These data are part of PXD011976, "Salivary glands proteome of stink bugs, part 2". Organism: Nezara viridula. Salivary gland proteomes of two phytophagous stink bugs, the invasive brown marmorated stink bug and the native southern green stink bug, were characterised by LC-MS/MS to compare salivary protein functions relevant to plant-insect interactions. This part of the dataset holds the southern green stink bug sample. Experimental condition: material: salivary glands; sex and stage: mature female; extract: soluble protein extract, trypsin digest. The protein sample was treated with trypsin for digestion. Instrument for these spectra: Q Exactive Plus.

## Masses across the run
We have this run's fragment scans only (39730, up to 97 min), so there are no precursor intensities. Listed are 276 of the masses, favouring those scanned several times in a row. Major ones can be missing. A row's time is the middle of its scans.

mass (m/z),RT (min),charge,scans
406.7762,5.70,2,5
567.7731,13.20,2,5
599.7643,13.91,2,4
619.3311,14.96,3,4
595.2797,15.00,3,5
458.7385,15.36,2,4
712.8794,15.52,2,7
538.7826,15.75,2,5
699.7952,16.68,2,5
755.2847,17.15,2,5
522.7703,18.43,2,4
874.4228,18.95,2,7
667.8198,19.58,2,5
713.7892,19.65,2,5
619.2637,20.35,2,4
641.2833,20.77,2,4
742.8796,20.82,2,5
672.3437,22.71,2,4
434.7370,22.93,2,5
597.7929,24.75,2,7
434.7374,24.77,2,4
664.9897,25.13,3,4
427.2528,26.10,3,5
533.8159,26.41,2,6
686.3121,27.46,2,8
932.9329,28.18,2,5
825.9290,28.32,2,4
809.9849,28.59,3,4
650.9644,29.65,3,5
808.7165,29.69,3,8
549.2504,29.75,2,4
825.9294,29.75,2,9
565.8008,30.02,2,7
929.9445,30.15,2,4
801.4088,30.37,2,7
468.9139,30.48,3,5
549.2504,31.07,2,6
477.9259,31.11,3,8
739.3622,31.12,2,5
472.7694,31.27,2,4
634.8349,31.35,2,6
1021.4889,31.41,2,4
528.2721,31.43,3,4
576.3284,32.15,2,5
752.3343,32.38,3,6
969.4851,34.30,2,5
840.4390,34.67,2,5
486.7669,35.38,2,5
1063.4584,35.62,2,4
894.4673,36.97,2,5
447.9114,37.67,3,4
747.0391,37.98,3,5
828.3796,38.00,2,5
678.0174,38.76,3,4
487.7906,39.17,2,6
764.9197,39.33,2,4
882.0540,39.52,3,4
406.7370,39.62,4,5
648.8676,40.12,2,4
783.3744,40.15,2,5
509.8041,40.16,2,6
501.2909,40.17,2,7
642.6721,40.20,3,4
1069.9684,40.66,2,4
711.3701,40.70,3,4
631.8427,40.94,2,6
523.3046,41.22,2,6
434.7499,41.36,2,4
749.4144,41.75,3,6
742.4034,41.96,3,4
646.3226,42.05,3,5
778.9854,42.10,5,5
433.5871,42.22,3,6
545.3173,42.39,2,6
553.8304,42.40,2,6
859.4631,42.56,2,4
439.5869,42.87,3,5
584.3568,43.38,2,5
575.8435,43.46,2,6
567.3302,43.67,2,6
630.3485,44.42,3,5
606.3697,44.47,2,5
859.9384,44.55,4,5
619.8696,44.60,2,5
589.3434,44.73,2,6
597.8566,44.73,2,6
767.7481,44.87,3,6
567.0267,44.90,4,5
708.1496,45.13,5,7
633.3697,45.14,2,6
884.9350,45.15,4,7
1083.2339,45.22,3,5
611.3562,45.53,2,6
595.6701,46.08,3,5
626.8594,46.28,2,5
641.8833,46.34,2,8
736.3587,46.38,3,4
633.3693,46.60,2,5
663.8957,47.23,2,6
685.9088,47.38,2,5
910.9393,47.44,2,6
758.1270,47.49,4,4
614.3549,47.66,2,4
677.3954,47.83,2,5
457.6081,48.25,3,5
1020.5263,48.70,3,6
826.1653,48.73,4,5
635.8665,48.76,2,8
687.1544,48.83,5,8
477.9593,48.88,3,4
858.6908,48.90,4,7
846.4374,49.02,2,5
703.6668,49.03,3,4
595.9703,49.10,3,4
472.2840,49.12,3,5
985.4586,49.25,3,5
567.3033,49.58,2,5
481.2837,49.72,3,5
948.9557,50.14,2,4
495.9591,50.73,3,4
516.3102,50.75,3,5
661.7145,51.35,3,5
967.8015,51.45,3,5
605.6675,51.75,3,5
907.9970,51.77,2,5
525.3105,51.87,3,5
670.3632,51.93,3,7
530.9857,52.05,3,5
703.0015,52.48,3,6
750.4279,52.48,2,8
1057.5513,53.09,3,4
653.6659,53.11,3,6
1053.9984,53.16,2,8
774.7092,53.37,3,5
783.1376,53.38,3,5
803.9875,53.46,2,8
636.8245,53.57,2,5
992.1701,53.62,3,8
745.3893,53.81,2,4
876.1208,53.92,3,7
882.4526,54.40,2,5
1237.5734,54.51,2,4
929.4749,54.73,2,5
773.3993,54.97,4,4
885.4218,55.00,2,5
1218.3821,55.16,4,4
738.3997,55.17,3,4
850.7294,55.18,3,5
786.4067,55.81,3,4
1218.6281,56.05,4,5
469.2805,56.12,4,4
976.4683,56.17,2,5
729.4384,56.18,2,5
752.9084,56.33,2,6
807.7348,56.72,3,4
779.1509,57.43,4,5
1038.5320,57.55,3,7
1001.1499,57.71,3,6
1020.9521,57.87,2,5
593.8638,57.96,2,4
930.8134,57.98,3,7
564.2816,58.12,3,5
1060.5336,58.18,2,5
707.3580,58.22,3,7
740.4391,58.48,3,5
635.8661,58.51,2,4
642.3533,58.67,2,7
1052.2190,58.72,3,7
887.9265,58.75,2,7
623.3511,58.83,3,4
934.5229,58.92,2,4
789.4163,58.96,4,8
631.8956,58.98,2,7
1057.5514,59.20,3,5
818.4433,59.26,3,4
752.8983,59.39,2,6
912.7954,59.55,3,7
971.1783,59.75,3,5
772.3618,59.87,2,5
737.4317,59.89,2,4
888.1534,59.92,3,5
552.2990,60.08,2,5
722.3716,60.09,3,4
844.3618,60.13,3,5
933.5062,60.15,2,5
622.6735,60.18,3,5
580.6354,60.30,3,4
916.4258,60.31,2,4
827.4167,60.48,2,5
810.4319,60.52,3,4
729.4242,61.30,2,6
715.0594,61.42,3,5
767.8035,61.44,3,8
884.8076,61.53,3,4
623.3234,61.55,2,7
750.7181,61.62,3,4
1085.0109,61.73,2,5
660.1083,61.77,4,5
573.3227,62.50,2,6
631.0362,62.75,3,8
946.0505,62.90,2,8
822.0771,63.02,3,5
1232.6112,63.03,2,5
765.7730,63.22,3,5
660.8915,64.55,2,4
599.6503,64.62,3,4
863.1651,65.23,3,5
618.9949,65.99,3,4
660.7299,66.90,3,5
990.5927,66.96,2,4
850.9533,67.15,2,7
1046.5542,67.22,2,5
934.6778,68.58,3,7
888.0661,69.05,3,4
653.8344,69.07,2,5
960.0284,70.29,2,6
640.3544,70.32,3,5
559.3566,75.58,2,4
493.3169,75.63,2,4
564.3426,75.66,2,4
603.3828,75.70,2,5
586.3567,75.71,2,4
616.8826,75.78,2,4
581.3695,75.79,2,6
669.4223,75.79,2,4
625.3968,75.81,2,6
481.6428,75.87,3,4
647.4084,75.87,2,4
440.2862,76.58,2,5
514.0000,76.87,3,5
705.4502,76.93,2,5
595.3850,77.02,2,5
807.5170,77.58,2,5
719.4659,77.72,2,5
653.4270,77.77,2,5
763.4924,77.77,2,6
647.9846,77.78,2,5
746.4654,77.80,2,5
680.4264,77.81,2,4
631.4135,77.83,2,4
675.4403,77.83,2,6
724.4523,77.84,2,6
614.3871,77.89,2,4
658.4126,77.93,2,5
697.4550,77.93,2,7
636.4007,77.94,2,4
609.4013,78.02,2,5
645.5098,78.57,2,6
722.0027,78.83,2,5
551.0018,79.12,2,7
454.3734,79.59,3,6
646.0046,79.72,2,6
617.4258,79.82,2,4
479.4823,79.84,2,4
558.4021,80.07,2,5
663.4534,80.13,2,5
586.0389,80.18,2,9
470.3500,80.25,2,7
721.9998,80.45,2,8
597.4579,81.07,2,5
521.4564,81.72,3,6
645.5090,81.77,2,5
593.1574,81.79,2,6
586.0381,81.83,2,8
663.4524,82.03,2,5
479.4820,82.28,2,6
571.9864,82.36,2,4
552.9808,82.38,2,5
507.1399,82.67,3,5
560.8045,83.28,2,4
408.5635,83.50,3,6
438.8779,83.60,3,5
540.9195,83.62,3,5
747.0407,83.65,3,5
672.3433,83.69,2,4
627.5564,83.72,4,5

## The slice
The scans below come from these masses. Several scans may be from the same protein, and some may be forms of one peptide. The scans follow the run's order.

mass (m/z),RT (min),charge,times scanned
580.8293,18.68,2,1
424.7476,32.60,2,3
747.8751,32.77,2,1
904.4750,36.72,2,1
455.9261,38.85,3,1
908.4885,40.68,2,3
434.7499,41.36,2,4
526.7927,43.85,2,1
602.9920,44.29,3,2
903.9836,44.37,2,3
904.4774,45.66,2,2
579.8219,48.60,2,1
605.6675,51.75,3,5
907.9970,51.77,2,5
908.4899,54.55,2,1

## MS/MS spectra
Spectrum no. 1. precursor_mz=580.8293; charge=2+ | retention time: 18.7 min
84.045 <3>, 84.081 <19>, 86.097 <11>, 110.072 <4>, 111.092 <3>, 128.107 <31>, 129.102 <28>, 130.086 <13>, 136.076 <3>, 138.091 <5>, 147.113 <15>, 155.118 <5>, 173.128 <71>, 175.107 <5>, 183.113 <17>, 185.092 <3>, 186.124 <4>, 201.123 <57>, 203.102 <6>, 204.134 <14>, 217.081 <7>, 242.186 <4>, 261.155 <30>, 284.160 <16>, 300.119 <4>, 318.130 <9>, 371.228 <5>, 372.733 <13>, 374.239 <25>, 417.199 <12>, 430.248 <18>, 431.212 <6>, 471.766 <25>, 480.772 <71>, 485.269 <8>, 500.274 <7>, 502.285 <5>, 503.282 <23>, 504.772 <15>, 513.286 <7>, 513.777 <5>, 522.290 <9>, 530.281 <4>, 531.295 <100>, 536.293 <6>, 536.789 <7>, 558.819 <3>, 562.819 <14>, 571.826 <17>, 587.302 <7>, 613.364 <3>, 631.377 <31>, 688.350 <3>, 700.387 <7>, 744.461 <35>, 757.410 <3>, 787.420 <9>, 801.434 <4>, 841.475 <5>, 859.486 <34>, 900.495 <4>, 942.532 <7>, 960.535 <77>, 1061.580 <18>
Likeliest peptide: VTTDLKEIGGK
Reliability: 0.99
From: Neuropeptide (NEZAVI_LOCUS15768, A0A9P0MZJ6)
Assignments:
Imm-E-H2O: 84.045
Imm-K-NH3: 84.081
Imm-L/I: 86.097
y1-H2O: 129.102
y1-NH3: 130.086
y1: 147.113
a2: 173.128
internal TT-CO: 175.107
b2-H2O: 183.113
internal TT-H2O: 185.092
y2-H2O: 186.124
b2: 201.123
internal TT: 203.102
y2: 204.134
internal TD: 217.081
internal LK: 242.186
y3: 261.155
b3-H2O: 284.160
internal TTD-H2O: 300.119
internal TTD: 318.130
internal LKE: 371.228
y7^2: 372.733
y4: 374.239
b4: 417.199
y8^2: 430.248
internal TTDL: 431.212
y9-H2O^2: 471.766
y9^2: 480.772
y5-H2O: 485.269
a5: 502.285
y5: 503.282
y10-H2O^2: 522.290
b5: 530.281
y10^2: 531.295
precursor-H2O^2: 571.826
y6-H2O: 613.364
y6: 631.377
y7: 744.461
b7: 787.420
y8-H2O: 841.475
y8: 859.486
b8: 900.495
y9-H2O: 942.532
y9: 960.535
y10: 1061.580

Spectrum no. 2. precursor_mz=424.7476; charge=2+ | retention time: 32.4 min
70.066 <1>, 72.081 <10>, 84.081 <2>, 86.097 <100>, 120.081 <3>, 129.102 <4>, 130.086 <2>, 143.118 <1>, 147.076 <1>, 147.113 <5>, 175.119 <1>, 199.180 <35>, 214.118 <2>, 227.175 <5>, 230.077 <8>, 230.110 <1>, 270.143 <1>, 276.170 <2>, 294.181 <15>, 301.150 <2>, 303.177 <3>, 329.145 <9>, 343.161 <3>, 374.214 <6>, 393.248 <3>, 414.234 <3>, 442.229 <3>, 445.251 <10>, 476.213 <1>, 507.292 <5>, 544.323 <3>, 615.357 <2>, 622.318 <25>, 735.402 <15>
Likeliest peptide: LLDNVFK
Reliability: 0.99
From: Neuropeptide (NEZAVI_LOCUS15768, A0A9P0MZJ6)
Assignments:
Imm-V: 72.081
Imm-K-NH3: 84.081
Imm-L/I: 86.097
Imm-F: 120.081
y1-H2O: 129.102
y1-NH3: 130.086
y1: 147.113
a2: 199.180
internal NV: 214.118
b2: 227.175
internal DN: 230.077
y2-H2O: 276.170
y2: 294.181
internal DNV: 329.145
internal LDN: 343.161
y3: 393.248
internal LDNV: 442.229
internal DNVF: 476.213
y4: 507.292
y5: 622.318
y6: 735.402

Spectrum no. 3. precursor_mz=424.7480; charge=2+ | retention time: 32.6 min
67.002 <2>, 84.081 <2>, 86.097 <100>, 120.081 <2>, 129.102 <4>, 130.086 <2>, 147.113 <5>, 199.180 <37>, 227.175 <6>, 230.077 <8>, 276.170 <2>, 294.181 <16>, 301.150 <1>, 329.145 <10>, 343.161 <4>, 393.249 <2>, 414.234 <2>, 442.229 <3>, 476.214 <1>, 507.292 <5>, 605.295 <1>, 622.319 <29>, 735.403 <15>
The same precursor as scan 2 and at about the same time. The peaks in common include that scan's b2, y1, y2, y3, y4, y5 and y6.
Likeliest peptide: LLDNVFK
Reliability: 0.99
From: Neuropeptide (NEZAVI_LOCUS15768, A0A9P0MZJ6)
Assignments:
Imm-K-NH3: 84.081
Imm-L/I: 86.097
Imm-F: 120.081
y1-H2O: 129.102
y1-NH3: 130.086
y1: 147.113
a2: 199.180
b2: 227.175
internal DN: 230.077
y2-H2O: 276.170
y2: 294.181
internal DNV: 329.145
internal LDN: 343.161
y3: 393.249
internal LDNV: 442.229
internal DNVF: 476.214
y4: 507.292
y5-NH3: 605.295
y5: 622.319
y6: 735.403

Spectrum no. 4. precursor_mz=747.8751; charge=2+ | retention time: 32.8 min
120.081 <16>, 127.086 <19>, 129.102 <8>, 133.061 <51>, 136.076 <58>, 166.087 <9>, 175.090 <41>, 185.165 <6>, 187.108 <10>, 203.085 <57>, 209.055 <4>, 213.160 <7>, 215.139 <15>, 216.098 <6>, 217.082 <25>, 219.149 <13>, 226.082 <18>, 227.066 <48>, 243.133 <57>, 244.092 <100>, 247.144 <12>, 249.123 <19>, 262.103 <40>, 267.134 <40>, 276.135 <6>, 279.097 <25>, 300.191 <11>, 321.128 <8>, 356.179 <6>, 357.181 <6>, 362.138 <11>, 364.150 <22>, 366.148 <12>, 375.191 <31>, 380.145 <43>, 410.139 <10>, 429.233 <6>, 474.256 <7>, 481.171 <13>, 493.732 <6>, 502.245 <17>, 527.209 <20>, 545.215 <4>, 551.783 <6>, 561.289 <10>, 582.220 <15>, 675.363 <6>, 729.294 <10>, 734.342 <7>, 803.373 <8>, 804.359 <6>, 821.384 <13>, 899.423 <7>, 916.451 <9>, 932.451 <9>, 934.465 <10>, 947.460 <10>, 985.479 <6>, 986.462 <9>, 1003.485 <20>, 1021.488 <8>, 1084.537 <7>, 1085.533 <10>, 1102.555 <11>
Likeliest peptide: VFQSTGNSISVIEN
Reliability: 0.99
From: Neuropeptide (NEZAVI_LOCUS15768, A0A9P0MZJ6)
Assignments:
Imm-F: 120.081
y1: 133.061
a2: 219.149
y2-H2O: 244.092
b2: 247.144
y2: 262.103
internal ISV: 300.191
y3-H2O: 357.181
y3: 375.191
internal SVIE: 429.233
y4: 474.256
y5: 561.289
b7: 734.342
b8-H2O: 803.373
b8-NH3: 804.359
b8: 821.384
b9-H2O: 916.451
b9: 934.465
b10-H2O: 1003.485
b10: 1021.488
b11-H2O: 1102.555

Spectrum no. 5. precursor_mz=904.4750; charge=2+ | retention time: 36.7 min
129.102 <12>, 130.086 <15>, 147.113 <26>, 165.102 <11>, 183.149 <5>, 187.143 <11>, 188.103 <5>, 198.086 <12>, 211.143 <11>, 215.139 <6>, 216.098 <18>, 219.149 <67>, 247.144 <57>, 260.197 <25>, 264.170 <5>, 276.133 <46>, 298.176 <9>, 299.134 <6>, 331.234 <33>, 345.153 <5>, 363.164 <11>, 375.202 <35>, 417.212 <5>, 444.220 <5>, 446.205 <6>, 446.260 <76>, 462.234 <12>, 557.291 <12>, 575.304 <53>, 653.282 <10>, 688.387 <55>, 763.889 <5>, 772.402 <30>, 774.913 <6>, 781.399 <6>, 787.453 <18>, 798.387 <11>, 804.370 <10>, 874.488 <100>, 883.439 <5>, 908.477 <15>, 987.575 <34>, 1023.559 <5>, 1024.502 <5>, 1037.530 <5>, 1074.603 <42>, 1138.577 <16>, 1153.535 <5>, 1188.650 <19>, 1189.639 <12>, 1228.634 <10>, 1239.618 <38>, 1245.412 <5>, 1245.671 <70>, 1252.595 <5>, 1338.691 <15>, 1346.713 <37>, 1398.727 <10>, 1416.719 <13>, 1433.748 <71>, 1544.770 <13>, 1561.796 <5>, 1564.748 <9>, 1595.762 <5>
Relative to scan 4, this peptide measures about 313.20 Da heavier. Recurring here: scan 4's b2. Shifted by that mass: that scan's y1 to 446.260 (y4 here), y2 to 575.304 (y5 here), y3 to 688.387 (y6 here), y4 to 787.453 (y7 here), y5 to 874.488 (y8 here).
Likeliest peptide: VFQSTGNSISVIEN(deam)AIK
Reliability: 0.99
From: Neuropeptide (NEZAVI_LOCUS15768, A0A9P0MZJ6)
Assignments:
y1-H2O: 129.102
y1-NH3: 130.086
y1: 147.113
internal QS-CO: 188.103
internal QS-H2O: 198.086
internal QS: 216.098
a2: 219.149
b2: 247.144
y2: 260.197
internal FQ: 276.133
y3: 331.234
internal FQS-H2O: 345.153
internal FQS: 363.164
b3: 375.202
b4-H2O: 444.220
y4: 446.260
b4: 462.234
y5-H2O: 557.291
y5: 575.304
y6: 688.387
y15-H2O^2: 772.402
y15^2: 781.399
y7: 787.453
y8: 874.488
y9: 987.575
y10: 1074.603
y11: 1188.650
y12-NH3: 1228.634
y12: 1245.671
y13: 1346.713
y14-NH3: 1416.719
y14: 1433.748
y15-NH3: 1544.770
y15: 1561.796

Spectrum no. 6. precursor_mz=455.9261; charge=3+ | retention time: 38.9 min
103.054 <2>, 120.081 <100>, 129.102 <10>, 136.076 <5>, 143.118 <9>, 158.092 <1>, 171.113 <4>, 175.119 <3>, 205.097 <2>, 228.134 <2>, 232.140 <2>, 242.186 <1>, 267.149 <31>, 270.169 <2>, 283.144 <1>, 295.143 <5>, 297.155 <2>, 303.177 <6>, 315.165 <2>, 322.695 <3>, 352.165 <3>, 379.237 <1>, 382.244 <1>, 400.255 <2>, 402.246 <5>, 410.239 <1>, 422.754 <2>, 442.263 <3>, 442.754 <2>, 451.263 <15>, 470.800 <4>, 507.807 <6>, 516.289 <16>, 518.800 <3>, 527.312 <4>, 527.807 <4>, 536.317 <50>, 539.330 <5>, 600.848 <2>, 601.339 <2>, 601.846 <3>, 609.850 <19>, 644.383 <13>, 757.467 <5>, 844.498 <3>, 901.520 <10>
Likeliest peptide: FFGLGSLKNVAGR
Reliability: 0.99
From: Neuropeptide (NEZAVI_LOCUS15768, A0A9P0MZJ6)
Assignments:
Imm-F: 120.081
internal GL-CO: 143.118
y1-NH3: 158.092
internal GL: 171.113
y1: 175.119
internal FG: 205.097
internal GLG: 228.134
y2: 232.140
internal LK: 242.186
a2: 267.149
b2: 295.143
y3: 303.177
internal GLGS: 315.165
y6^2: 322.695
b3: 352.165
y7^2: 379.237
y4: 402.246
y8^2: 422.754
y9-H2O^2: 442.263
y9-NH3^2: 442.754
y9^2: 451.263
y10^2: 507.807
y5: 516.289
y11-H2O^2: 527.312
y11-NH3^2: 527.807
y11^2: 536.317
y12-H2O^2: 600.848
y12-NH3^2: 601.339
y12-NH3^2 isotope: 601.846
y12^2: 609.850
y6: 644.383
y7: 757.467
y8: 844.498
y9: 901.520

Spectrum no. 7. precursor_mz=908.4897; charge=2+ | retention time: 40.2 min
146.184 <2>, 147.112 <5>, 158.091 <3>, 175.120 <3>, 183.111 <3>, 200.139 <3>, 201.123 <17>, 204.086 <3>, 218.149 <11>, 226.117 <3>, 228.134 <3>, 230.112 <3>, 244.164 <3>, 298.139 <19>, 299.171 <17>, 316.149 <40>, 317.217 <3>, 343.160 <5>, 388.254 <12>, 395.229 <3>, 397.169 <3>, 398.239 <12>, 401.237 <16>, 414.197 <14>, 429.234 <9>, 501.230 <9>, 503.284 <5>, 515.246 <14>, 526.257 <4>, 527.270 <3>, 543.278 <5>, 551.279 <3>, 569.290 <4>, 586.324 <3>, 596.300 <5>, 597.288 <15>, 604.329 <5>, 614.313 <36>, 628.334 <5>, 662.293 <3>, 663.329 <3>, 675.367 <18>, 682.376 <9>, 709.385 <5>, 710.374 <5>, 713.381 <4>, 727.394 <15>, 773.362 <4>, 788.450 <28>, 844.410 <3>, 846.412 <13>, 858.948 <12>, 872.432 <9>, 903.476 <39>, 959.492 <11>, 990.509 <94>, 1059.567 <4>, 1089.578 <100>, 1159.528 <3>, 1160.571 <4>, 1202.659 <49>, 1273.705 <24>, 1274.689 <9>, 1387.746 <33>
Likeliest peptide: VTDINAIVSN(deam)LATDAVAK
Reliability: 0.99
From: Neuropeptide (NEZAVI_LOCUS15768, A0A9P0MZJ6)
Assignments:
y1: 147.112
b2-H2O: 183.111
y2-H2O: 200.139
b2: 201.123
y2: 218.149
internal IN: 228.134
b3-H2O: 298.139
internal INA: 299.171
b3: 316.149
y3: 317.217
internal DIN: 343.160
y4: 388.254
internal NAIV: 398.239
a4: 401.237
internal DINA: 414.197
b4: 429.234
y5: 503.284
b5: 543.278
y6-H2O: 586.324
b6-H2O: 596.300
b6-NH3: 597.288
y6: 604.329
b6: 614.313
y7: 675.367
b7-H2O: 709.385
b7-NH3: 710.374
b7: 727.394
y8: 788.450
y17^2: 858.948
y9: 903.476
y10: 990.509
y11: 1089.578
y12: 1202.659
y13: 1273.705
y14: 1387.746

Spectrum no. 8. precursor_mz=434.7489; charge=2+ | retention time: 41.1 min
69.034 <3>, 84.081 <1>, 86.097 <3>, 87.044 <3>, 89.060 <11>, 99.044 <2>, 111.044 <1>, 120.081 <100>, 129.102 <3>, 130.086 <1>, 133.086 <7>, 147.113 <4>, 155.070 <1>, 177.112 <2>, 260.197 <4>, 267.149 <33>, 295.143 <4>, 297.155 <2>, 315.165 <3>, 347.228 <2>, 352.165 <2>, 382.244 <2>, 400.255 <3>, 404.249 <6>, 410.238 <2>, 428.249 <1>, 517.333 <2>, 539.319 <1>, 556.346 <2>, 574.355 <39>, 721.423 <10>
Relative to scan 6, this peptide measures about 497.27 Da lighter. The peaks in common include scan 6's b2 and b3. Shifted by that mass: that scan's y6 to 147.113 (y1 here), y7 to 260.197 (y2 here), y8 to 347.228 (y3 here), y9 to 404.249 (y4 here).
Likeliest peptide: FFGLGSLK
Reliability: 0.99
From: Neuropeptide (NEZAVI_LOCUS15768, A0A9P0MZJ6)
Assignments:
Imm-K-NH3: 84.081
Imm-L/I: 86.097
Imm-F: 120.081
y1-H2O: 129.102
y1-NH3: 130.086
y1: 147.113
y2: 260.197
a2: 267.149
b2: 295.143
internal GLGS: 315.165
y3: 347.228
b3: 352.165
y4: 404.249
y5: 517.333
y6-H2O: 556.346
y6: 574.355
y7: 721.423

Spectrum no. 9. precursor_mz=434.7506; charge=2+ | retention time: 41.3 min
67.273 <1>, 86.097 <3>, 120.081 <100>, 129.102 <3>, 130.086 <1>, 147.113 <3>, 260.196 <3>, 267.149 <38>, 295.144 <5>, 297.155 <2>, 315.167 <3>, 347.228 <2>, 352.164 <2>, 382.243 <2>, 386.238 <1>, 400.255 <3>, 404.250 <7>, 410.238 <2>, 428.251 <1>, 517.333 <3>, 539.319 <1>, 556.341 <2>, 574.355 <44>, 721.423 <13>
Same precursor as scan 8 and at about the same time. Recurring here: scan 8's b3, y1, y2, y3, y4, y5, y6 and y7.
Likeliest peptide: FFGLGSLK
Reliability: 0.99
From: Neuropeptide (NEZAVI_LOCUS15768, A0A9P0MZJ6)
Assignments:
Imm-L/I: 86.097
Imm-F: 120.081
y1-H2O: 129.102
y1-NH3: 130.086
y1: 147.113
y2: 260.196
a2: 267.149
b2: 295.144
internal GLGS: 315.167
y3: 347.228
b3: 352.164
y4-H2O: 386.238
y4: 404.250
y5: 517.333
y6-H2O: 556.341
y6: 574.355
y7: 721.423

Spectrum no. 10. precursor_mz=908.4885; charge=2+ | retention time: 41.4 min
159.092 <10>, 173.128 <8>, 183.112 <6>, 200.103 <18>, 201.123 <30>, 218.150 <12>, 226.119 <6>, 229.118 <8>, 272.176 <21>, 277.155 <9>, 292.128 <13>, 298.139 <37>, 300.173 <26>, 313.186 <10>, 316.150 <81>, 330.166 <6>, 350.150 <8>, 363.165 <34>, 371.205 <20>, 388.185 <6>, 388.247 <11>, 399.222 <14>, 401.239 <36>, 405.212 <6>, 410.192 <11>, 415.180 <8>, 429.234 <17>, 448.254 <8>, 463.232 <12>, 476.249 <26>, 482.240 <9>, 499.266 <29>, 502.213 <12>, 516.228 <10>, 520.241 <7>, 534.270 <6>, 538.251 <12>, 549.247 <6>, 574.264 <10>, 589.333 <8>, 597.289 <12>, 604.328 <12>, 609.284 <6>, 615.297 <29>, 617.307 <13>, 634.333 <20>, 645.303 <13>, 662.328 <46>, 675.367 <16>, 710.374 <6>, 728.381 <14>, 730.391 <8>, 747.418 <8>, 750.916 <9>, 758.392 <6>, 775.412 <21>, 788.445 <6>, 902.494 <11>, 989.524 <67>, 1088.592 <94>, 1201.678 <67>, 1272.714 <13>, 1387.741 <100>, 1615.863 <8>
The same precursor as scan 7. A modification may sit on another residue here, which would move the fragments between the two sites. The peaks in common include scan 7's b2, b3, b4, y2, y6, y7, y8 and y14.
Likeliest peptide: VTDIN(deam)AIVSNLATDAVAK
Reliability: 0.99
From: Neuropeptide (NEZAVI_LOCUS15768, A0A9P0MZJ6)
Assignments:
a2: 173.128
b2-H2O: 183.112
b2: 201.123
y2: 218.150
internal DI: 229.118
b3-H2O: 298.139
b3: 316.150
internal TDI: 330.166
internal N(deam)AIV: 399.222
a4: 401.239
internal DIN(deam)A: 415.180
b4: 429.234
b6-H2O: 597.289
y6: 604.328
b6: 615.297
y7: 675.367
b7-H2O: 710.374
b7: 728.381
y15^2: 750.916
y8: 788.445
y9: 902.494
y10: 989.524
y11: 1088.592
y12: 1201.678
y13: 1272.714
y14: 1387.741
y16: 1615.863

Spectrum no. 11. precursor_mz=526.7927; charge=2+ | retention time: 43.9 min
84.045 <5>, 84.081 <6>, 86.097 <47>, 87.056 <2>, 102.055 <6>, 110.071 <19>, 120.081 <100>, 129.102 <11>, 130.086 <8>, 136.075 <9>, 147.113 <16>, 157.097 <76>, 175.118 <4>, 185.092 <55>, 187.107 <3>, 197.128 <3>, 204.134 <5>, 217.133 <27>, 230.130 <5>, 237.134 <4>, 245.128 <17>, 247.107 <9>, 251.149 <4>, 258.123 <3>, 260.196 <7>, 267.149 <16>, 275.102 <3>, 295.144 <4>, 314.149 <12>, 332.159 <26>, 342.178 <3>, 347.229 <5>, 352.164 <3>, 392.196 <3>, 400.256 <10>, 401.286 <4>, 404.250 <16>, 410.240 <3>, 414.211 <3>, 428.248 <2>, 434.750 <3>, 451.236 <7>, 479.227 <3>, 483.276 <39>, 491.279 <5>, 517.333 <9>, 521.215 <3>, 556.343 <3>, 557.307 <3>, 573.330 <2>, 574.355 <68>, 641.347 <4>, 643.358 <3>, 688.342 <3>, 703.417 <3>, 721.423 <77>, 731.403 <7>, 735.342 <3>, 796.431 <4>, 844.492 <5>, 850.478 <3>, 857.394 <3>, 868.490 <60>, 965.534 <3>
Relative to scan 9, the neutral mass is about 184.08 Da heavier. Shared peaks include scan 9's y1, y2, y3, y4, y5, y6 and y7. Shifted by that mass: that scan's b2 to 479.227 (b4 here).
Likeliest peptide: SPFFGLGSLK
Reliability: 0.99
From: Neuropeptide (NEZAVI_LOCUS15768, A0A9P0MZJ6)
Assignments:
Imm-K-NH3: 84.081
Imm-L/I: 86.097
Imm-F: 120.081
y1-H2O: 129.102
y1-NH3: 130.086
y1: 147.113
a2: 157.097
b2: 185.092
internal PF-CO: 217.133
internal PF: 245.128
y2: 260.196
internal FF-CO: 267.149
internal FF: 295.144
b3-H2O: 314.149
b3: 332.159
y3: 347.229
internal FFG: 352.164
internal PFF: 392.196
y4: 404.250
y8^2: 434.750
a4: 451.236
b4: 479.227
y9^2: 483.276
y5: 517.333
y6-H2O: 556.343
y6: 574.355
b7-H2O: 688.342
y7-H2O: 703.417
y7: 721.423
y8-H2O: 850.478
y8: 868.490

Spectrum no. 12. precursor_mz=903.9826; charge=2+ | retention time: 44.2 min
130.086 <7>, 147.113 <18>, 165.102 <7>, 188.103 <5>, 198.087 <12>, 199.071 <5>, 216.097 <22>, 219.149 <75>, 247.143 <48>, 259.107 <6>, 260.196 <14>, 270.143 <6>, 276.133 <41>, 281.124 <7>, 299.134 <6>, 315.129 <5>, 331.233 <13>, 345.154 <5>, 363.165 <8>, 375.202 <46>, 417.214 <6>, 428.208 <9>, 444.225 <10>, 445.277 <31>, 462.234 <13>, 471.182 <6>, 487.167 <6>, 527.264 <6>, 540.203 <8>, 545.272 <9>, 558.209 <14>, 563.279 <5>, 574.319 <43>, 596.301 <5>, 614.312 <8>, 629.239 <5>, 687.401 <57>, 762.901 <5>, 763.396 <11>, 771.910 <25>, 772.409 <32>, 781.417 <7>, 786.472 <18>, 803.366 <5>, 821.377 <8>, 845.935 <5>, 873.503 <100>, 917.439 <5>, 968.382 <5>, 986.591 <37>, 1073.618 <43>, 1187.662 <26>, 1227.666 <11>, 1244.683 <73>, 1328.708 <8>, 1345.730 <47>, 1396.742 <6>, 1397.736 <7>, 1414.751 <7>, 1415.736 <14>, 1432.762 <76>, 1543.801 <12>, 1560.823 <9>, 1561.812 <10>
Against scan 5, this peptide measures about 0.98 Da lighter. Recurring here: that scan's b2, b3, b4, y1, y2 and y3. Moved by the same mass: that scan's y4 to 445.277, y5 to 574.319, y6 to 687.401, y7 to 786.472, y8 to 873.503.
Likeliest peptide: VFQSTGNSISVIENAIK
Reliability: 0.99
From: Neuropeptide (NEZAVI_LOCUS15768, A0A9P0MZJ6)
Assignments:
y1-NH3: 130.086
y1: 147.113
internal QS-CO: 188.103
internal QS-H2O: 198.087
internal QS: 216.097
a2: 219.149
b2: 247.143
y2: 260.196
internal FQ: 276.133
internal ENA: 315.129
y3: 331.233
internal FQS-H2O: 345.154
internal FQS: 363.165
b3: 375.202
b4-H2O: 444.225
y4: 445.277
b4: 462.234
b5-H2O: 545.272
b5: 563.279
y5: 574.319
y6: 687.401
y15-H2O^2: 771.910
y15-H2O^2 isotope: 772.409
y7: 786.472
b8-H2O: 803.366
b8: 821.377
y16-NH3^2: 845.935
y8: 873.503
b9-NH3: 917.439
y9: 986.591
y10: 1073.618
y11: 1187.662
y12-NH3: 1227.666
y12: 1244.683
y13-NH3: 1328.708
y13: 1345.730
y14-H2O: 1414.751
y14-NH3: 1415.736
y14: 1432.762
y15-NH3: 1543.801
y15: 1560.823

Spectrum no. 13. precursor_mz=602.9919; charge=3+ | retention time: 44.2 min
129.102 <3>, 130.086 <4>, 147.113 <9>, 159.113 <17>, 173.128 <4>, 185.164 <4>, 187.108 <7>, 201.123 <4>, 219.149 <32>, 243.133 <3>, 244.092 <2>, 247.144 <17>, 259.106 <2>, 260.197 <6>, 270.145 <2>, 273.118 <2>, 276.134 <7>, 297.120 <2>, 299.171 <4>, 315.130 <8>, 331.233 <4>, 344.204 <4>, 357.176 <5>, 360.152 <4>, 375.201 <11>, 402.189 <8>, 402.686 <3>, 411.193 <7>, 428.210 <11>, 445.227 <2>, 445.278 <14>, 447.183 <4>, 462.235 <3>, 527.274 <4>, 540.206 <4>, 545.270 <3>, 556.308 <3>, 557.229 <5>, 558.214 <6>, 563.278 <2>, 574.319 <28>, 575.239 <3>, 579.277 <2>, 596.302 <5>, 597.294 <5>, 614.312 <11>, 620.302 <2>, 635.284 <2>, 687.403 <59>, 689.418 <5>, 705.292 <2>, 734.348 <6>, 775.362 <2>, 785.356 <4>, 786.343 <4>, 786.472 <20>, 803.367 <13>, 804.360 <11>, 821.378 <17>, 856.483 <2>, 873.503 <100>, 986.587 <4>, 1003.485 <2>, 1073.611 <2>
The same neutral mass as scan 12, at another charge and at about the same time. Shared peaks include that scan's y3, y4, y5, y6, y7, y8, y9 and y10.
Likeliest peptide: VFQSTGNSISVIENAIK
Reliability: 0.99
From: Neuropeptide (NEZAVI_LOCUS15768, A0A9P0MZJ6)
Assignments:
y1-H2O: 129.102
y1-NH3: 130.086
y1: 147.113
internal SV-CO: 159.113
internal SI-CO: 173.128
internal SV: 187.108
internal SI: 201.123
a2: 219.149
internal IE: 243.133
internal EN: 244.092
b2: 247.144
y2: 260.197
internal TGN: 273.118
internal FQ: 276.134
internal ENA-H2O: 297.120
internal NAI: 299.171
internal ENA: 315.130
y3: 331.233
y6^2: 344.204
internal IEN: 357.176
internal STGN: 360.152
b3: 375.201
y4: 445.278
b4: 462.235
b5-H2O: 545.270
y5-H2O: 556.308
b5: 563.278
y5: 574.319
b6: 620.302
y6: 687.403
b7: 734.348
y7: 786.472
b8-H2O: 803.367
b8: 821.378
y8-NH3: 856.483
y8: 873.503
y9: 986.587
b10-H2O: 1003.485
y10: 1073.611

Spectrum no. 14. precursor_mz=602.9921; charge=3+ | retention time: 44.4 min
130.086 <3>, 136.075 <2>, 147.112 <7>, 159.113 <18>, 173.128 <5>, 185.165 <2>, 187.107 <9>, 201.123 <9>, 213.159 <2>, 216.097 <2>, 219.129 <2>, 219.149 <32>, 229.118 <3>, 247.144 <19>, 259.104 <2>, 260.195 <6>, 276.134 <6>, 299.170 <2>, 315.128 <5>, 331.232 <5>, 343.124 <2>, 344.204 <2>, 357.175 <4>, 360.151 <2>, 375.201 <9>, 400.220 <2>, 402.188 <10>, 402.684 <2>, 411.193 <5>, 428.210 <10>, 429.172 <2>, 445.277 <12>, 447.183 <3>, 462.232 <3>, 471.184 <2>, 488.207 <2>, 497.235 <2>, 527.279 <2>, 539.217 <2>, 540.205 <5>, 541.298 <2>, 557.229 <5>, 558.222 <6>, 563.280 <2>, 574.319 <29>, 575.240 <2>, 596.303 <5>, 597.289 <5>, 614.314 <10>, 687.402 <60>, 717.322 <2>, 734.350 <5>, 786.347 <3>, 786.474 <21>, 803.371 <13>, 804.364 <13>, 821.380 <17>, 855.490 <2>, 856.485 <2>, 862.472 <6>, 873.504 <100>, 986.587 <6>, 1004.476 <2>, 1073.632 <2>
Same precursor as scan 13 and at about the same time. Recurring here: scan 13's y4, y5, y6, y6^2, y7, y8, y9 and y10.
Likeliest peptide: VFQSTGNSISVIENAIK
Reliability: 0.99
From: Neuropeptide (NEZAVI_LOCUS15768, A0A9P0MZJ6)
Assignments:
y1-NH3: 130.086
y1: 147.112
internal SV-CO: 159.113
internal SI-CO: 173.128
internal VI-CO: 185.165
internal SV: 187.107
internal SI: 201.123
internal VI: 213.159
internal QS: 216.097
a2: 219.149
b2: 247.144
internal GNS: 259.104
y2: 260.195
internal FQ: 276.134
internal NAI: 299.170
internal ENA: 315.128
y3: 331.232
y6^2: 344.204
internal IEN: 357.175
internal STGN: 360.151
b3: 375.201
y4: 445.277
b4: 462.232
b5: 563.280
y5: 574.319
y6: 687.402
b7-NH3: 717.322
b7: 734.350
y7: 786.474
b8-H2O: 803.371
b8: 821.380
y8-H2O: 855.490
y8-NH3: 856.485
y8: 873.504
y9: 986.587
b10-NH3: 1004.476
y10: 1073.632

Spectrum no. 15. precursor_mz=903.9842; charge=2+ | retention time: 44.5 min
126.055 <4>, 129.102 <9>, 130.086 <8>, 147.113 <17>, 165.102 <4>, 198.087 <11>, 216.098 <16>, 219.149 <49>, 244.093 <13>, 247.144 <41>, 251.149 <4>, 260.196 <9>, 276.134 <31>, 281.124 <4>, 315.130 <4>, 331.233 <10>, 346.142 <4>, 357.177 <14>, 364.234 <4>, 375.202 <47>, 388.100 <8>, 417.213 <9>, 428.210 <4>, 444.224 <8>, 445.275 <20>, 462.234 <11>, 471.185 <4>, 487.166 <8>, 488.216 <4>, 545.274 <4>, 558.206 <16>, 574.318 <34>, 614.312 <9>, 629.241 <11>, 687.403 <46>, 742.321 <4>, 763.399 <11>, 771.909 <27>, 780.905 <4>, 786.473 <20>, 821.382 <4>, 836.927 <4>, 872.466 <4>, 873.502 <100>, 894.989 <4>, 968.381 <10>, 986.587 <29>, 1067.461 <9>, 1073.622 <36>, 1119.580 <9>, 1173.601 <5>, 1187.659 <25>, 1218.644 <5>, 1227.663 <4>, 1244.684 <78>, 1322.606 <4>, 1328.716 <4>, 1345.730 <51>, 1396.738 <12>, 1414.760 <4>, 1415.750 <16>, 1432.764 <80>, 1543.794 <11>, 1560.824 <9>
Same neutral mass as scan 13, at another charge and at about the same time. Recurring here: scan 13's y3, y4, y5, y6, y7, y8, y9 and y10.
Likeliest peptide: VFQSTGNSISVIENAIK
Reliability: 0.99
From: Neuropeptide (NEZAVI_LOCUS15768, A0A9P0MZJ6)
Assignments:
y1-H2O: 129.102
y1-NH3: 130.086
y1: 147.113
internal QS-H2O: 198.087
internal QS: 216.098
a2: 219.149
internal EN: 244.093
b2: 247.144
y2: 260.196
internal FQ: 276.134
internal ENA: 315.130
y3: 331.233
internal IEN: 357.177
b3: 375.202
internal IENA: 428.210
b4-H2O: 444.224
y4: 445.275
b4: 462.234
b5-H2O: 545.274
y5: 574.318
y6: 687.403
y15-H2O^2: 771.909
y7: 786.473
b8: 821.382
y8: 873.502
y9: 986.587
y10: 1073.622
y11: 1187.659
y12-NH3: 1227.663
y12: 1244.684
y13-NH3: 1328.716
y13: 1345.730
y14-H2O: 1414.760
y14: 1432.764
y15-NH3: 1543.794
y15: 1560.824

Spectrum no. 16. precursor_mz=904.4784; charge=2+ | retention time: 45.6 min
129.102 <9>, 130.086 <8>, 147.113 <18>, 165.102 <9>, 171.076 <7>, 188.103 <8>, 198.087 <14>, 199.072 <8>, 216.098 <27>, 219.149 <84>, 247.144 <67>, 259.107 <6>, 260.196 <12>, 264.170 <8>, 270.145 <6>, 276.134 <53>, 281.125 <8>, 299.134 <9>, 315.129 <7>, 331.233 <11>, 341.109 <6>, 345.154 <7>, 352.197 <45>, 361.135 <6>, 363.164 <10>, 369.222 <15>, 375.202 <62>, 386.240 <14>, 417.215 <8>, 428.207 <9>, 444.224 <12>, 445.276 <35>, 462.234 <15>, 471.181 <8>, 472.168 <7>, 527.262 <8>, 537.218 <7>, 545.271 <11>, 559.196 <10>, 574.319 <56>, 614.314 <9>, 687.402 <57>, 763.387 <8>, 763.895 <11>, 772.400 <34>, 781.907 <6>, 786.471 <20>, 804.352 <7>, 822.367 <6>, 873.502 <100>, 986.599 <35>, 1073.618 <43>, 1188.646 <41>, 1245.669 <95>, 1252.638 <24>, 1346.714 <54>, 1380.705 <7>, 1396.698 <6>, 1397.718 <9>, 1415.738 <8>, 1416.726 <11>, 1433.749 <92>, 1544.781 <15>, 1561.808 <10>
Same precursor as scan 5, but 9 min later. A modification may sit on another residue here, which would move the fragments between the two sites. The peaks in common include scan 5's y1, y2, y3, y11, y12, y13, y14 and y15.
Likeliest peptide: VFQSTGN(deam)SISVIENAIK
Reliability: 0.99
From: Neuropeptide (NEZAVI_LOCUS15768, A0A9P0MZJ6)
Assignments:
y1-H2O: 129.102
y1-NH3: 130.086
y1: 147.113
internal QS-CO: 188.103
internal QS-H2O: 198.087
internal QS: 216.098
a2: 219.149
b2: 247.144
y2: 260.196
internal FQ: 276.134
internal ENA: 315.129
y3: 331.233
internal FQS-H2O: 345.154
internal STGN(deam): 361.135
internal FQS: 363.164
b3: 375.202
b4-H2O: 444.224
y4: 445.276
b4: 462.234
b5-H2O: 545.271
y5: 574.319
y6: 687.402
y15-H2O^2: 772.400
y7: 786.471
b8-H2O: 804.352
b8: 822.367
y8: 873.502
y10: 1073.618
y11: 1188.646
y12: 1245.669
y13: 1346.714
y14-H2O: 1415.738
y14-NH3: 1416.726
y14: 1433.749
y15-NH3: 1544.781
y15: 1561.808

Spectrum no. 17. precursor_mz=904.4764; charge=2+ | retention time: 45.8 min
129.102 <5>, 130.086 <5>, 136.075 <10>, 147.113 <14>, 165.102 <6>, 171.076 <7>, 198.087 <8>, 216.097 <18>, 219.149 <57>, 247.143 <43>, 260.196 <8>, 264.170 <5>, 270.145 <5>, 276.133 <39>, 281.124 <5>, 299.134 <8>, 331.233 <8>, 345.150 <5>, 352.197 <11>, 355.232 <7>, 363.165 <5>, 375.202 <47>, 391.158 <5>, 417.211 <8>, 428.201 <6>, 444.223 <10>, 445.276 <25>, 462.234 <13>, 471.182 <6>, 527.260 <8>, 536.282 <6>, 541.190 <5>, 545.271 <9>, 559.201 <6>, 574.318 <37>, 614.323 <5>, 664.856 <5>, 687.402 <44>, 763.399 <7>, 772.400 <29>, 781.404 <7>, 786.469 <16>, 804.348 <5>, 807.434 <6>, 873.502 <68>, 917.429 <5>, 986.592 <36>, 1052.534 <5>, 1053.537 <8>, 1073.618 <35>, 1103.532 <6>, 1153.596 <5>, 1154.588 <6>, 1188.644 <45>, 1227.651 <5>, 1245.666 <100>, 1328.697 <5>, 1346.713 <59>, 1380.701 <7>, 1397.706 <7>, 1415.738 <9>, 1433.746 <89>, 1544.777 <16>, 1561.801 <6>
The same precursor as scan 5, but 9 min later. A modification may sit on another residue here, which would move the fragments between the two sites. The peaks in common include scan 5's y2, y3, y11, y12, y13, y14, y15 and y15^2.
Likeliest peptide: VFQSTGN(deam)SISVIENAIK
Reliability: 0.99
From: Neuropeptide (NEZAVI_LOCUS15768, A0A9P0MZJ6)
Assignments:
y1-H2O: 129.102
y1-NH3: 130.086
y1: 147.113
internal QS-H2O: 198.087
internal QS: 216.097
a2: 219.149
b2: 247.143
y2: 260.196
internal FQ: 276.133
y3: 331.233
internal FQS: 363.165
b3: 375.202
b4-H2O: 444.223
y4: 445.276
b4: 462.234
b5-H2O: 545.271
y5: 574.318
y13-H2O^2: 664.856
y6: 687.402
y15-H2O^2: 772.400
y15^2: 781.404
y7: 786.469
b8-H2O: 804.348
y8: 873.502
b9-H2O: 917.429
y9: 986.592
y10: 1073.618
b11-H2O: 1103.532
y11: 1188.644
y12-H2O: 1227.651
y12: 1245.666
y13-H2O: 1328.697
y13: 1346.713
y14-H2O: 1415.738
y14: 1433.746
y15-NH3: 1544.777
y15: 1561.801

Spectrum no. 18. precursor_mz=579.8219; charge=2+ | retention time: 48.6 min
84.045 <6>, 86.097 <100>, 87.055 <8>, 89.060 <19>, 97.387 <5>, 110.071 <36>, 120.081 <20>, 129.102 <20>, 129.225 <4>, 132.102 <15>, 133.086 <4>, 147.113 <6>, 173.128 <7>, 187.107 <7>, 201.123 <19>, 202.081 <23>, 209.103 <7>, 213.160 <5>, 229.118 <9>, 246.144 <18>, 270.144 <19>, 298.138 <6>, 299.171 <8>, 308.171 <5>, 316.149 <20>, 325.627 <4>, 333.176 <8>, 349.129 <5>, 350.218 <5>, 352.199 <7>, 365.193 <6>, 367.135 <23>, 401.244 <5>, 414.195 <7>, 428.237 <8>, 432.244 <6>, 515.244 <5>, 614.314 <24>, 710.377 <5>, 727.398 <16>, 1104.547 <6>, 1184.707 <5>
Compared with scan 7, this peptide measures about 657.34 Da lighter. Shared peaks include that scan's b2, b3, b6 and b7. Shifted by that mass: that scan's y9 to 246.144 (y2 here), y10 to 333.176 (y3 here), y11 to 432.244 (y4 here).
Likeliest peptide: VTDINAIVSNL
Reliability: 0.99
From: Neuropeptide (NEZAVI_LOCUS15768, A0A9P0MZJ6)
Assignments:
Imm-L/I: 86.097
Imm-N: 87.055
y1: 132.102
a2: 173.128
internal VS: 187.107
b2: 201.123
internal SN: 202.081
internal IV: 213.160
y2-NH3: 229.118
y2: 246.144
b3-H2O: 298.138
internal INA: 299.171
b3: 316.149
y3: 333.176
internal DINA: 414.195
y4: 432.244
b6: 614.314
b7-NH3: 710.377
b7: 727.398

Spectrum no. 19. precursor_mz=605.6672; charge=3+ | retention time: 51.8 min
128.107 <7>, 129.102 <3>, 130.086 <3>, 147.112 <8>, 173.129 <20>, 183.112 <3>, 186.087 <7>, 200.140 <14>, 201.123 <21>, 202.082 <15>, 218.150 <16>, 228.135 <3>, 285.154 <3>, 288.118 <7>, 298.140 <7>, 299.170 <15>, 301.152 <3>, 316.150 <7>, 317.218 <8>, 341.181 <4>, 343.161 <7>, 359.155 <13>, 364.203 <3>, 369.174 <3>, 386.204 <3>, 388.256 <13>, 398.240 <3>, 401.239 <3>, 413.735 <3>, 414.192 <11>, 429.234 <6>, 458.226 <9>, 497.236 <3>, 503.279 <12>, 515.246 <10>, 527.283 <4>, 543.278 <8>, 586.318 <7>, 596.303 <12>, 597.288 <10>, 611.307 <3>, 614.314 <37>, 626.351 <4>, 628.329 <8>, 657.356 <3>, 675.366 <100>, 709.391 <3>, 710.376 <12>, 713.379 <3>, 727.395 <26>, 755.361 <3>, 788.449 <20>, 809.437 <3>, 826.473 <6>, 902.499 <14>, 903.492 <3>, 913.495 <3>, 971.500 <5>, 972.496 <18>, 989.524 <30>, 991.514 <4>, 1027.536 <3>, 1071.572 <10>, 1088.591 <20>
Against scan 10, the neutral mass is about 0.98 Da lighter. Recurring here: scan 10's b3, b4, y2, y7, y8, y9, y10 and y11. Shifted by that mass: scan 10's b6 to 614.314, b7 to 727.395.
Likeliest peptide: VTDINAIVSNLATDAVAK
Reliability: 0.99
From: Neuropeptide (NEZAVI_LOCUS15768, A0A9P0MZJ6)
Assignments:
y1-H2O: 129.102
y1-NH3: 130.086
y1: 147.112
a2: 173.129
b2-H2O: 183.112
internal NA: 186.087
y2-H2O: 200.140
b2: 201.123
internal SN: 202.082
y2: 218.150
internal IN: 228.135
internal ATD: 288.118
b3-H2O: 298.140
internal INA: 299.170
internal VSN: 301.152
b3: 316.150
y3: 317.218
internal DIN: 343.161
internal ATDA: 359.155
internal SNLA: 386.204
y4: 388.256
internal NAIV: 398.240
a4: 401.239
b4: 429.234
y5: 503.279
b5: 543.278
y6-H2O: 586.318
b6-H2O: 596.303
b6-NH3: 597.288
b6: 614.314
y7-H2O: 657.356
y7: 675.366
b7-H2O: 709.391
b7-NH3: 710.376
b7: 727.395
y8: 788.449
b8-NH3: 809.437
b8: 826.473
y9: 902.499
b9: 913.495
y10-NH3: 972.496
y10: 989.524
b10: 1027.536
y11-NH3: 1071.572
y11: 1088.591

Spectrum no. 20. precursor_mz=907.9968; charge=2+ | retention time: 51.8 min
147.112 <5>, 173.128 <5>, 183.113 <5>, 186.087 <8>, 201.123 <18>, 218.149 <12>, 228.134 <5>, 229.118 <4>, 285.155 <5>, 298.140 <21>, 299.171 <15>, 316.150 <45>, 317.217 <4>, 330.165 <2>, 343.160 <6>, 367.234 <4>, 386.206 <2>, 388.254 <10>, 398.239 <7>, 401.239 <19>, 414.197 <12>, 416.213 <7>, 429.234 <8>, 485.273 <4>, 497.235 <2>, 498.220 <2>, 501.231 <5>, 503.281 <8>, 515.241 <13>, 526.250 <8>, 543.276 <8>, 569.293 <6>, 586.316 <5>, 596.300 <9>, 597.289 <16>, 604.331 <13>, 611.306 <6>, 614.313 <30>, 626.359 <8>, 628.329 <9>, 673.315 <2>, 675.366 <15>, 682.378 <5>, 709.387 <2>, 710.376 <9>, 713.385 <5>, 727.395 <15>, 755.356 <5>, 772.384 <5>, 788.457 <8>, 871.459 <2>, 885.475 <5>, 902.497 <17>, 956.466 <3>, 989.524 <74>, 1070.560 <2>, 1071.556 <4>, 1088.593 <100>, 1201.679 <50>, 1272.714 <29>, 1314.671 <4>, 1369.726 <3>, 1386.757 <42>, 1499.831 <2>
Same neutral mass as scan 19, in a different charge state and at about the same time. Recurring here: that scan's y3, y4, y5, y7, y8, y9, y10 and y11.
Likeliest peptide: VTDINAIVSNLATDAVAK
Reliability: 0.99
From: Neuropeptide (NEZAVI_LOCUS15768, A0A9P0MZJ6)
Assignments:
y1: 147.112
a2: 173.128
b2-H2O: 183.113
internal NA: 186.087
b2: 201.123
y2: 218.149
internal IN: 228.134
internal DI: 229.118
b3-H2O: 298.140
internal INA: 299.171
b3: 316.150
y3: 317.217
internal TDI: 330.165
internal DIN: 343.160
internal SNLA: 386.206
y4: 388.254
internal NAIV: 398.239
a4: 401.239
internal DINA: 414.197
b4: 429.234
y5-H2O: 485.273
y5: 503.281
b5-NH3: 526.250
b5: 543.276
y6-H2O: 586.316
b6-H2O: 596.300
b6-NH3: 597.289
y6: 604.331
b6: 614.313
y7: 675.366
b7-H2O: 709.387
b7-NH3: 710.376
b7: 727.395
y8: 788.457
y9: 902.497
y10: 989.524
y11: 1088.593
y12: 1201.679
y13: 1272.714
y14-NH3: 1369.726
y14: 1386.757
y15: 1499.831

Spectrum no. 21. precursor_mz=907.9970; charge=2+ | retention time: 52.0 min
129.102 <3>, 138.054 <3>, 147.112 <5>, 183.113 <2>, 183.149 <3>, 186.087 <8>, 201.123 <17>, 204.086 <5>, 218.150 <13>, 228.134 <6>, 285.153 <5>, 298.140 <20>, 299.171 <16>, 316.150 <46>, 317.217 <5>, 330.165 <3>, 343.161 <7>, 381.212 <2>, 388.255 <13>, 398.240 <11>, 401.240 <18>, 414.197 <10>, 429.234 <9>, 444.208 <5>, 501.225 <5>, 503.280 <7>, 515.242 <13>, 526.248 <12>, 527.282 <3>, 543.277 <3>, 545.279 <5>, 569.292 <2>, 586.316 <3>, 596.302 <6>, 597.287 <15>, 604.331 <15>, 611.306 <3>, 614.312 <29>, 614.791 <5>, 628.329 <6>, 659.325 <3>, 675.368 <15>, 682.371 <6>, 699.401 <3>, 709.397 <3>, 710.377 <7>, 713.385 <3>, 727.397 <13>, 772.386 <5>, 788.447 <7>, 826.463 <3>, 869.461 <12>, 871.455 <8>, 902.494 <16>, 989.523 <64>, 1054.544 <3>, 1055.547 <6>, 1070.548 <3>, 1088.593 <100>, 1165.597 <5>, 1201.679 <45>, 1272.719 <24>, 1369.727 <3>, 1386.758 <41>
The same neutral mass as scan 19, at another charge and at about the same time. Shared peaks include scan 19's y3, y4, y5, y7, y8, y9, y10 and y11.
Likeliest peptide: VTDINAIVSNLATDAVAK
Reliability: 0.99
From: Neuropeptide (NEZAVI_LOCUS15768, A0A9P0MZJ6)
Assignments:
y1-H2O: 129.102
y1: 147.112
b2-H2O: 183.113
internal NA: 186.087
b2: 201.123
y2: 218.150
internal IN: 228.134
b3-H2O: 298.140
internal INA: 299.171
b3: 316.150
y3: 317.217
internal TDI: 330.165
internal DIN: 343.161
y4: 388.255
internal NAIV: 398.240
a4: 401.240
internal DINA: 414.197
b4: 429.234
internal TDIN: 444.208
y5: 503.280
b5-NH3: 526.248
b5: 543.277
y6-H2O: 586.316
b6-H2O: 596.302
b6-NH3: 597.287
y6: 604.331
b6: 614.312
y7: 675.368
a7: 699.401
b7-NH3: 710.377
b7: 727.397
y8: 788.447
b8: 826.463
y9: 902.494
y10: 989.523
y11: 1088.593
y12: 1201.679
y13: 1272.719
y14-NH3: 1369.727
y14: 1386.758

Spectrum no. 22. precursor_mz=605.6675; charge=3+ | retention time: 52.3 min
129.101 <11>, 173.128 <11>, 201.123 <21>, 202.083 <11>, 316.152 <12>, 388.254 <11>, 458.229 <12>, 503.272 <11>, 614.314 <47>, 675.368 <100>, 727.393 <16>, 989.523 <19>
Same precursor as scan 19. The peaks in common include scan 19's b2, b3, b6, b7, y4, y7 and y10.
Likeliest peptide: VTDINAIVSNLATDAVAK
Reliability: 0.90
From: Neuropeptide (NEZAVI_LOCUS15768, A0A9P0MZJ6)
Assignments:
y1-H2O: 129.101
a2: 173.128
b2: 201.123
internal SN: 202.083
b3: 316.152
y4: 388.254
b6: 614.314
y7: 675.368
b7: 727.393
y10: 989.523

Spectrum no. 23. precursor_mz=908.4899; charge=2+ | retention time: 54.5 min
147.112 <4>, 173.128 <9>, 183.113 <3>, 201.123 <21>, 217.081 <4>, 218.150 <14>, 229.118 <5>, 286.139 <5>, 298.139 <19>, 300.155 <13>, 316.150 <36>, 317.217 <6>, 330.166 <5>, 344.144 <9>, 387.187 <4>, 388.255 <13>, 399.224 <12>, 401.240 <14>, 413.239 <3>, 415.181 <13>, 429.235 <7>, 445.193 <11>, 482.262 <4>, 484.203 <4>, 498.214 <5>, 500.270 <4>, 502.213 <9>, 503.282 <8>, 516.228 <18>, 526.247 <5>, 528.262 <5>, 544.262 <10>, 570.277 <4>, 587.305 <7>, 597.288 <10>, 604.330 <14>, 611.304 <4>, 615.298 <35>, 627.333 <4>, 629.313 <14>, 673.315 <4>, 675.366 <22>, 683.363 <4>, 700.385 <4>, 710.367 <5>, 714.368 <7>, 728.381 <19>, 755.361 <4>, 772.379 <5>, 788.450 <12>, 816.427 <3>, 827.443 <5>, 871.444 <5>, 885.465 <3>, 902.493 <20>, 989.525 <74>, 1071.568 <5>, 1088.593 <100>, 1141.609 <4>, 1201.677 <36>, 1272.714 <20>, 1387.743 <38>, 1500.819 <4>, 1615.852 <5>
Same precursor as scan 7, but 14 min later. A modification may sit on another residue here, which would move the fragments between the two sites. Recurring here: that scan's y2, y3, y4, y5, y6, y7, y8 and y14.
Likeliest peptide: VTDIN(deam)AIVSNLATDAVAK
Reliability: 0.99
From: Neuropeptide (NEZAVI_LOCUS15768, A0A9P0MZJ6)
Assignments:
y1: 147.112
a2: 173.128
b2-H2O: 183.113
b2: 201.123
internal TD: 217.081
y2: 218.150
internal DI: 229.118
internal DAV: 286.139
b3-H2O: 298.139
internal IN(deam)A: 300.155
b3: 316.150
y3: 317.217
internal TDI: 330.166
internal DIN(deam): 344.144
internal TDAV: 387.187
y4: 388.255
internal N(deam)AIV: 399.224
a4: 401.240
internal IN(deam)AI: 413.239
internal DIN(deam)A: 415.181
b4: 429.235
internal TDIN(deam): 445.193
y5: 503.282
b5-H2O: 526.247
b5: 544.262
y6-NH3: 587.305
b6-H2O: 597.288
y6: 604.330
b6: 615.298
y7: 675.366
a7: 700.385
b7-H2O: 710.367
b7: 728.381
y8: 788.450
b8: 827.443
y9-NH3: 885.465
y9: 902.493
y10: 989.525
y11-NH3: 1071.568
y11: 1088.593
b11: 1141.609
y12: 1201.677
y13: 1272.714
y14: 1387.743
y15: 1500.819
y16: 1615.852

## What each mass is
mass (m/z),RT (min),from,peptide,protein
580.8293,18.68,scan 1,VTTDLKEIGGK,Neuropeptide (A0A9P0MZJ6)
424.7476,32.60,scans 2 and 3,LLDNVFK,Neuropeptide (A0A9P0MZJ6)
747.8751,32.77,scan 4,VFQSTGNSISVIEN,Neuropeptide (A0A9P0MZJ6)
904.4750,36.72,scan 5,VFQSTGNSISVIEN(deam)AIK,Neuropeptide (A0A9P0MZJ6)
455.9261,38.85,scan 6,FFGLGSLKNVAGR,Neuropeptide (A0A9P0MZJ6)
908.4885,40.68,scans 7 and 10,VTDIN(deam)AIVSNLATDAVAK,Neuropeptide (A0A9P0MZJ6)
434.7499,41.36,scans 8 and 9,FFGLGSLK,Neuropeptide (A0A9P0MZJ6)
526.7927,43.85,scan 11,SPFFGLGSLK,Neuropeptide (A0A9P0MZJ6)
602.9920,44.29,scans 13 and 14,VFQSTGNSISVIENAIK,Neuropeptide (A0A9P0MZJ6)
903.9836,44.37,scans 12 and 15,VFQSTGNSISVIENAIK,Neuropeptide (A0A9P0MZJ6)
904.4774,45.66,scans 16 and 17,VFQSTGN(deam)SISVIENAIK,Neuropeptide (A0A9P0MZJ6)
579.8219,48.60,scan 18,VTDINAIVSNL,Neuropeptide (A0A9P0MZJ6)
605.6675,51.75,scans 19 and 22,VTDINAIVSNLATDAVAK,Neuropeptide (A0A9P0MZJ6)
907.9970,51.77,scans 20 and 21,VTDINAIVSNLATDAVAK,Neuropeptide (A0A9P0MZJ6)
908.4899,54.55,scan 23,VTDIN(deam)AIVSNLATDAVAK,Neuropeptide (A0A9P0MZJ6)

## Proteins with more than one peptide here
- Scans 1, 2, 3, 4, 5, 6, 7, 8, 9, 10, 11, 12, 13, 14, 15, 16, 17, 18, 19, 20, 21, 22 and 23: 9 peptides of Neuropeptide (NEZAVI_LOCUS15768, A0A9P0MZJ6). These scans cover residues 20-87 of its 402 residues.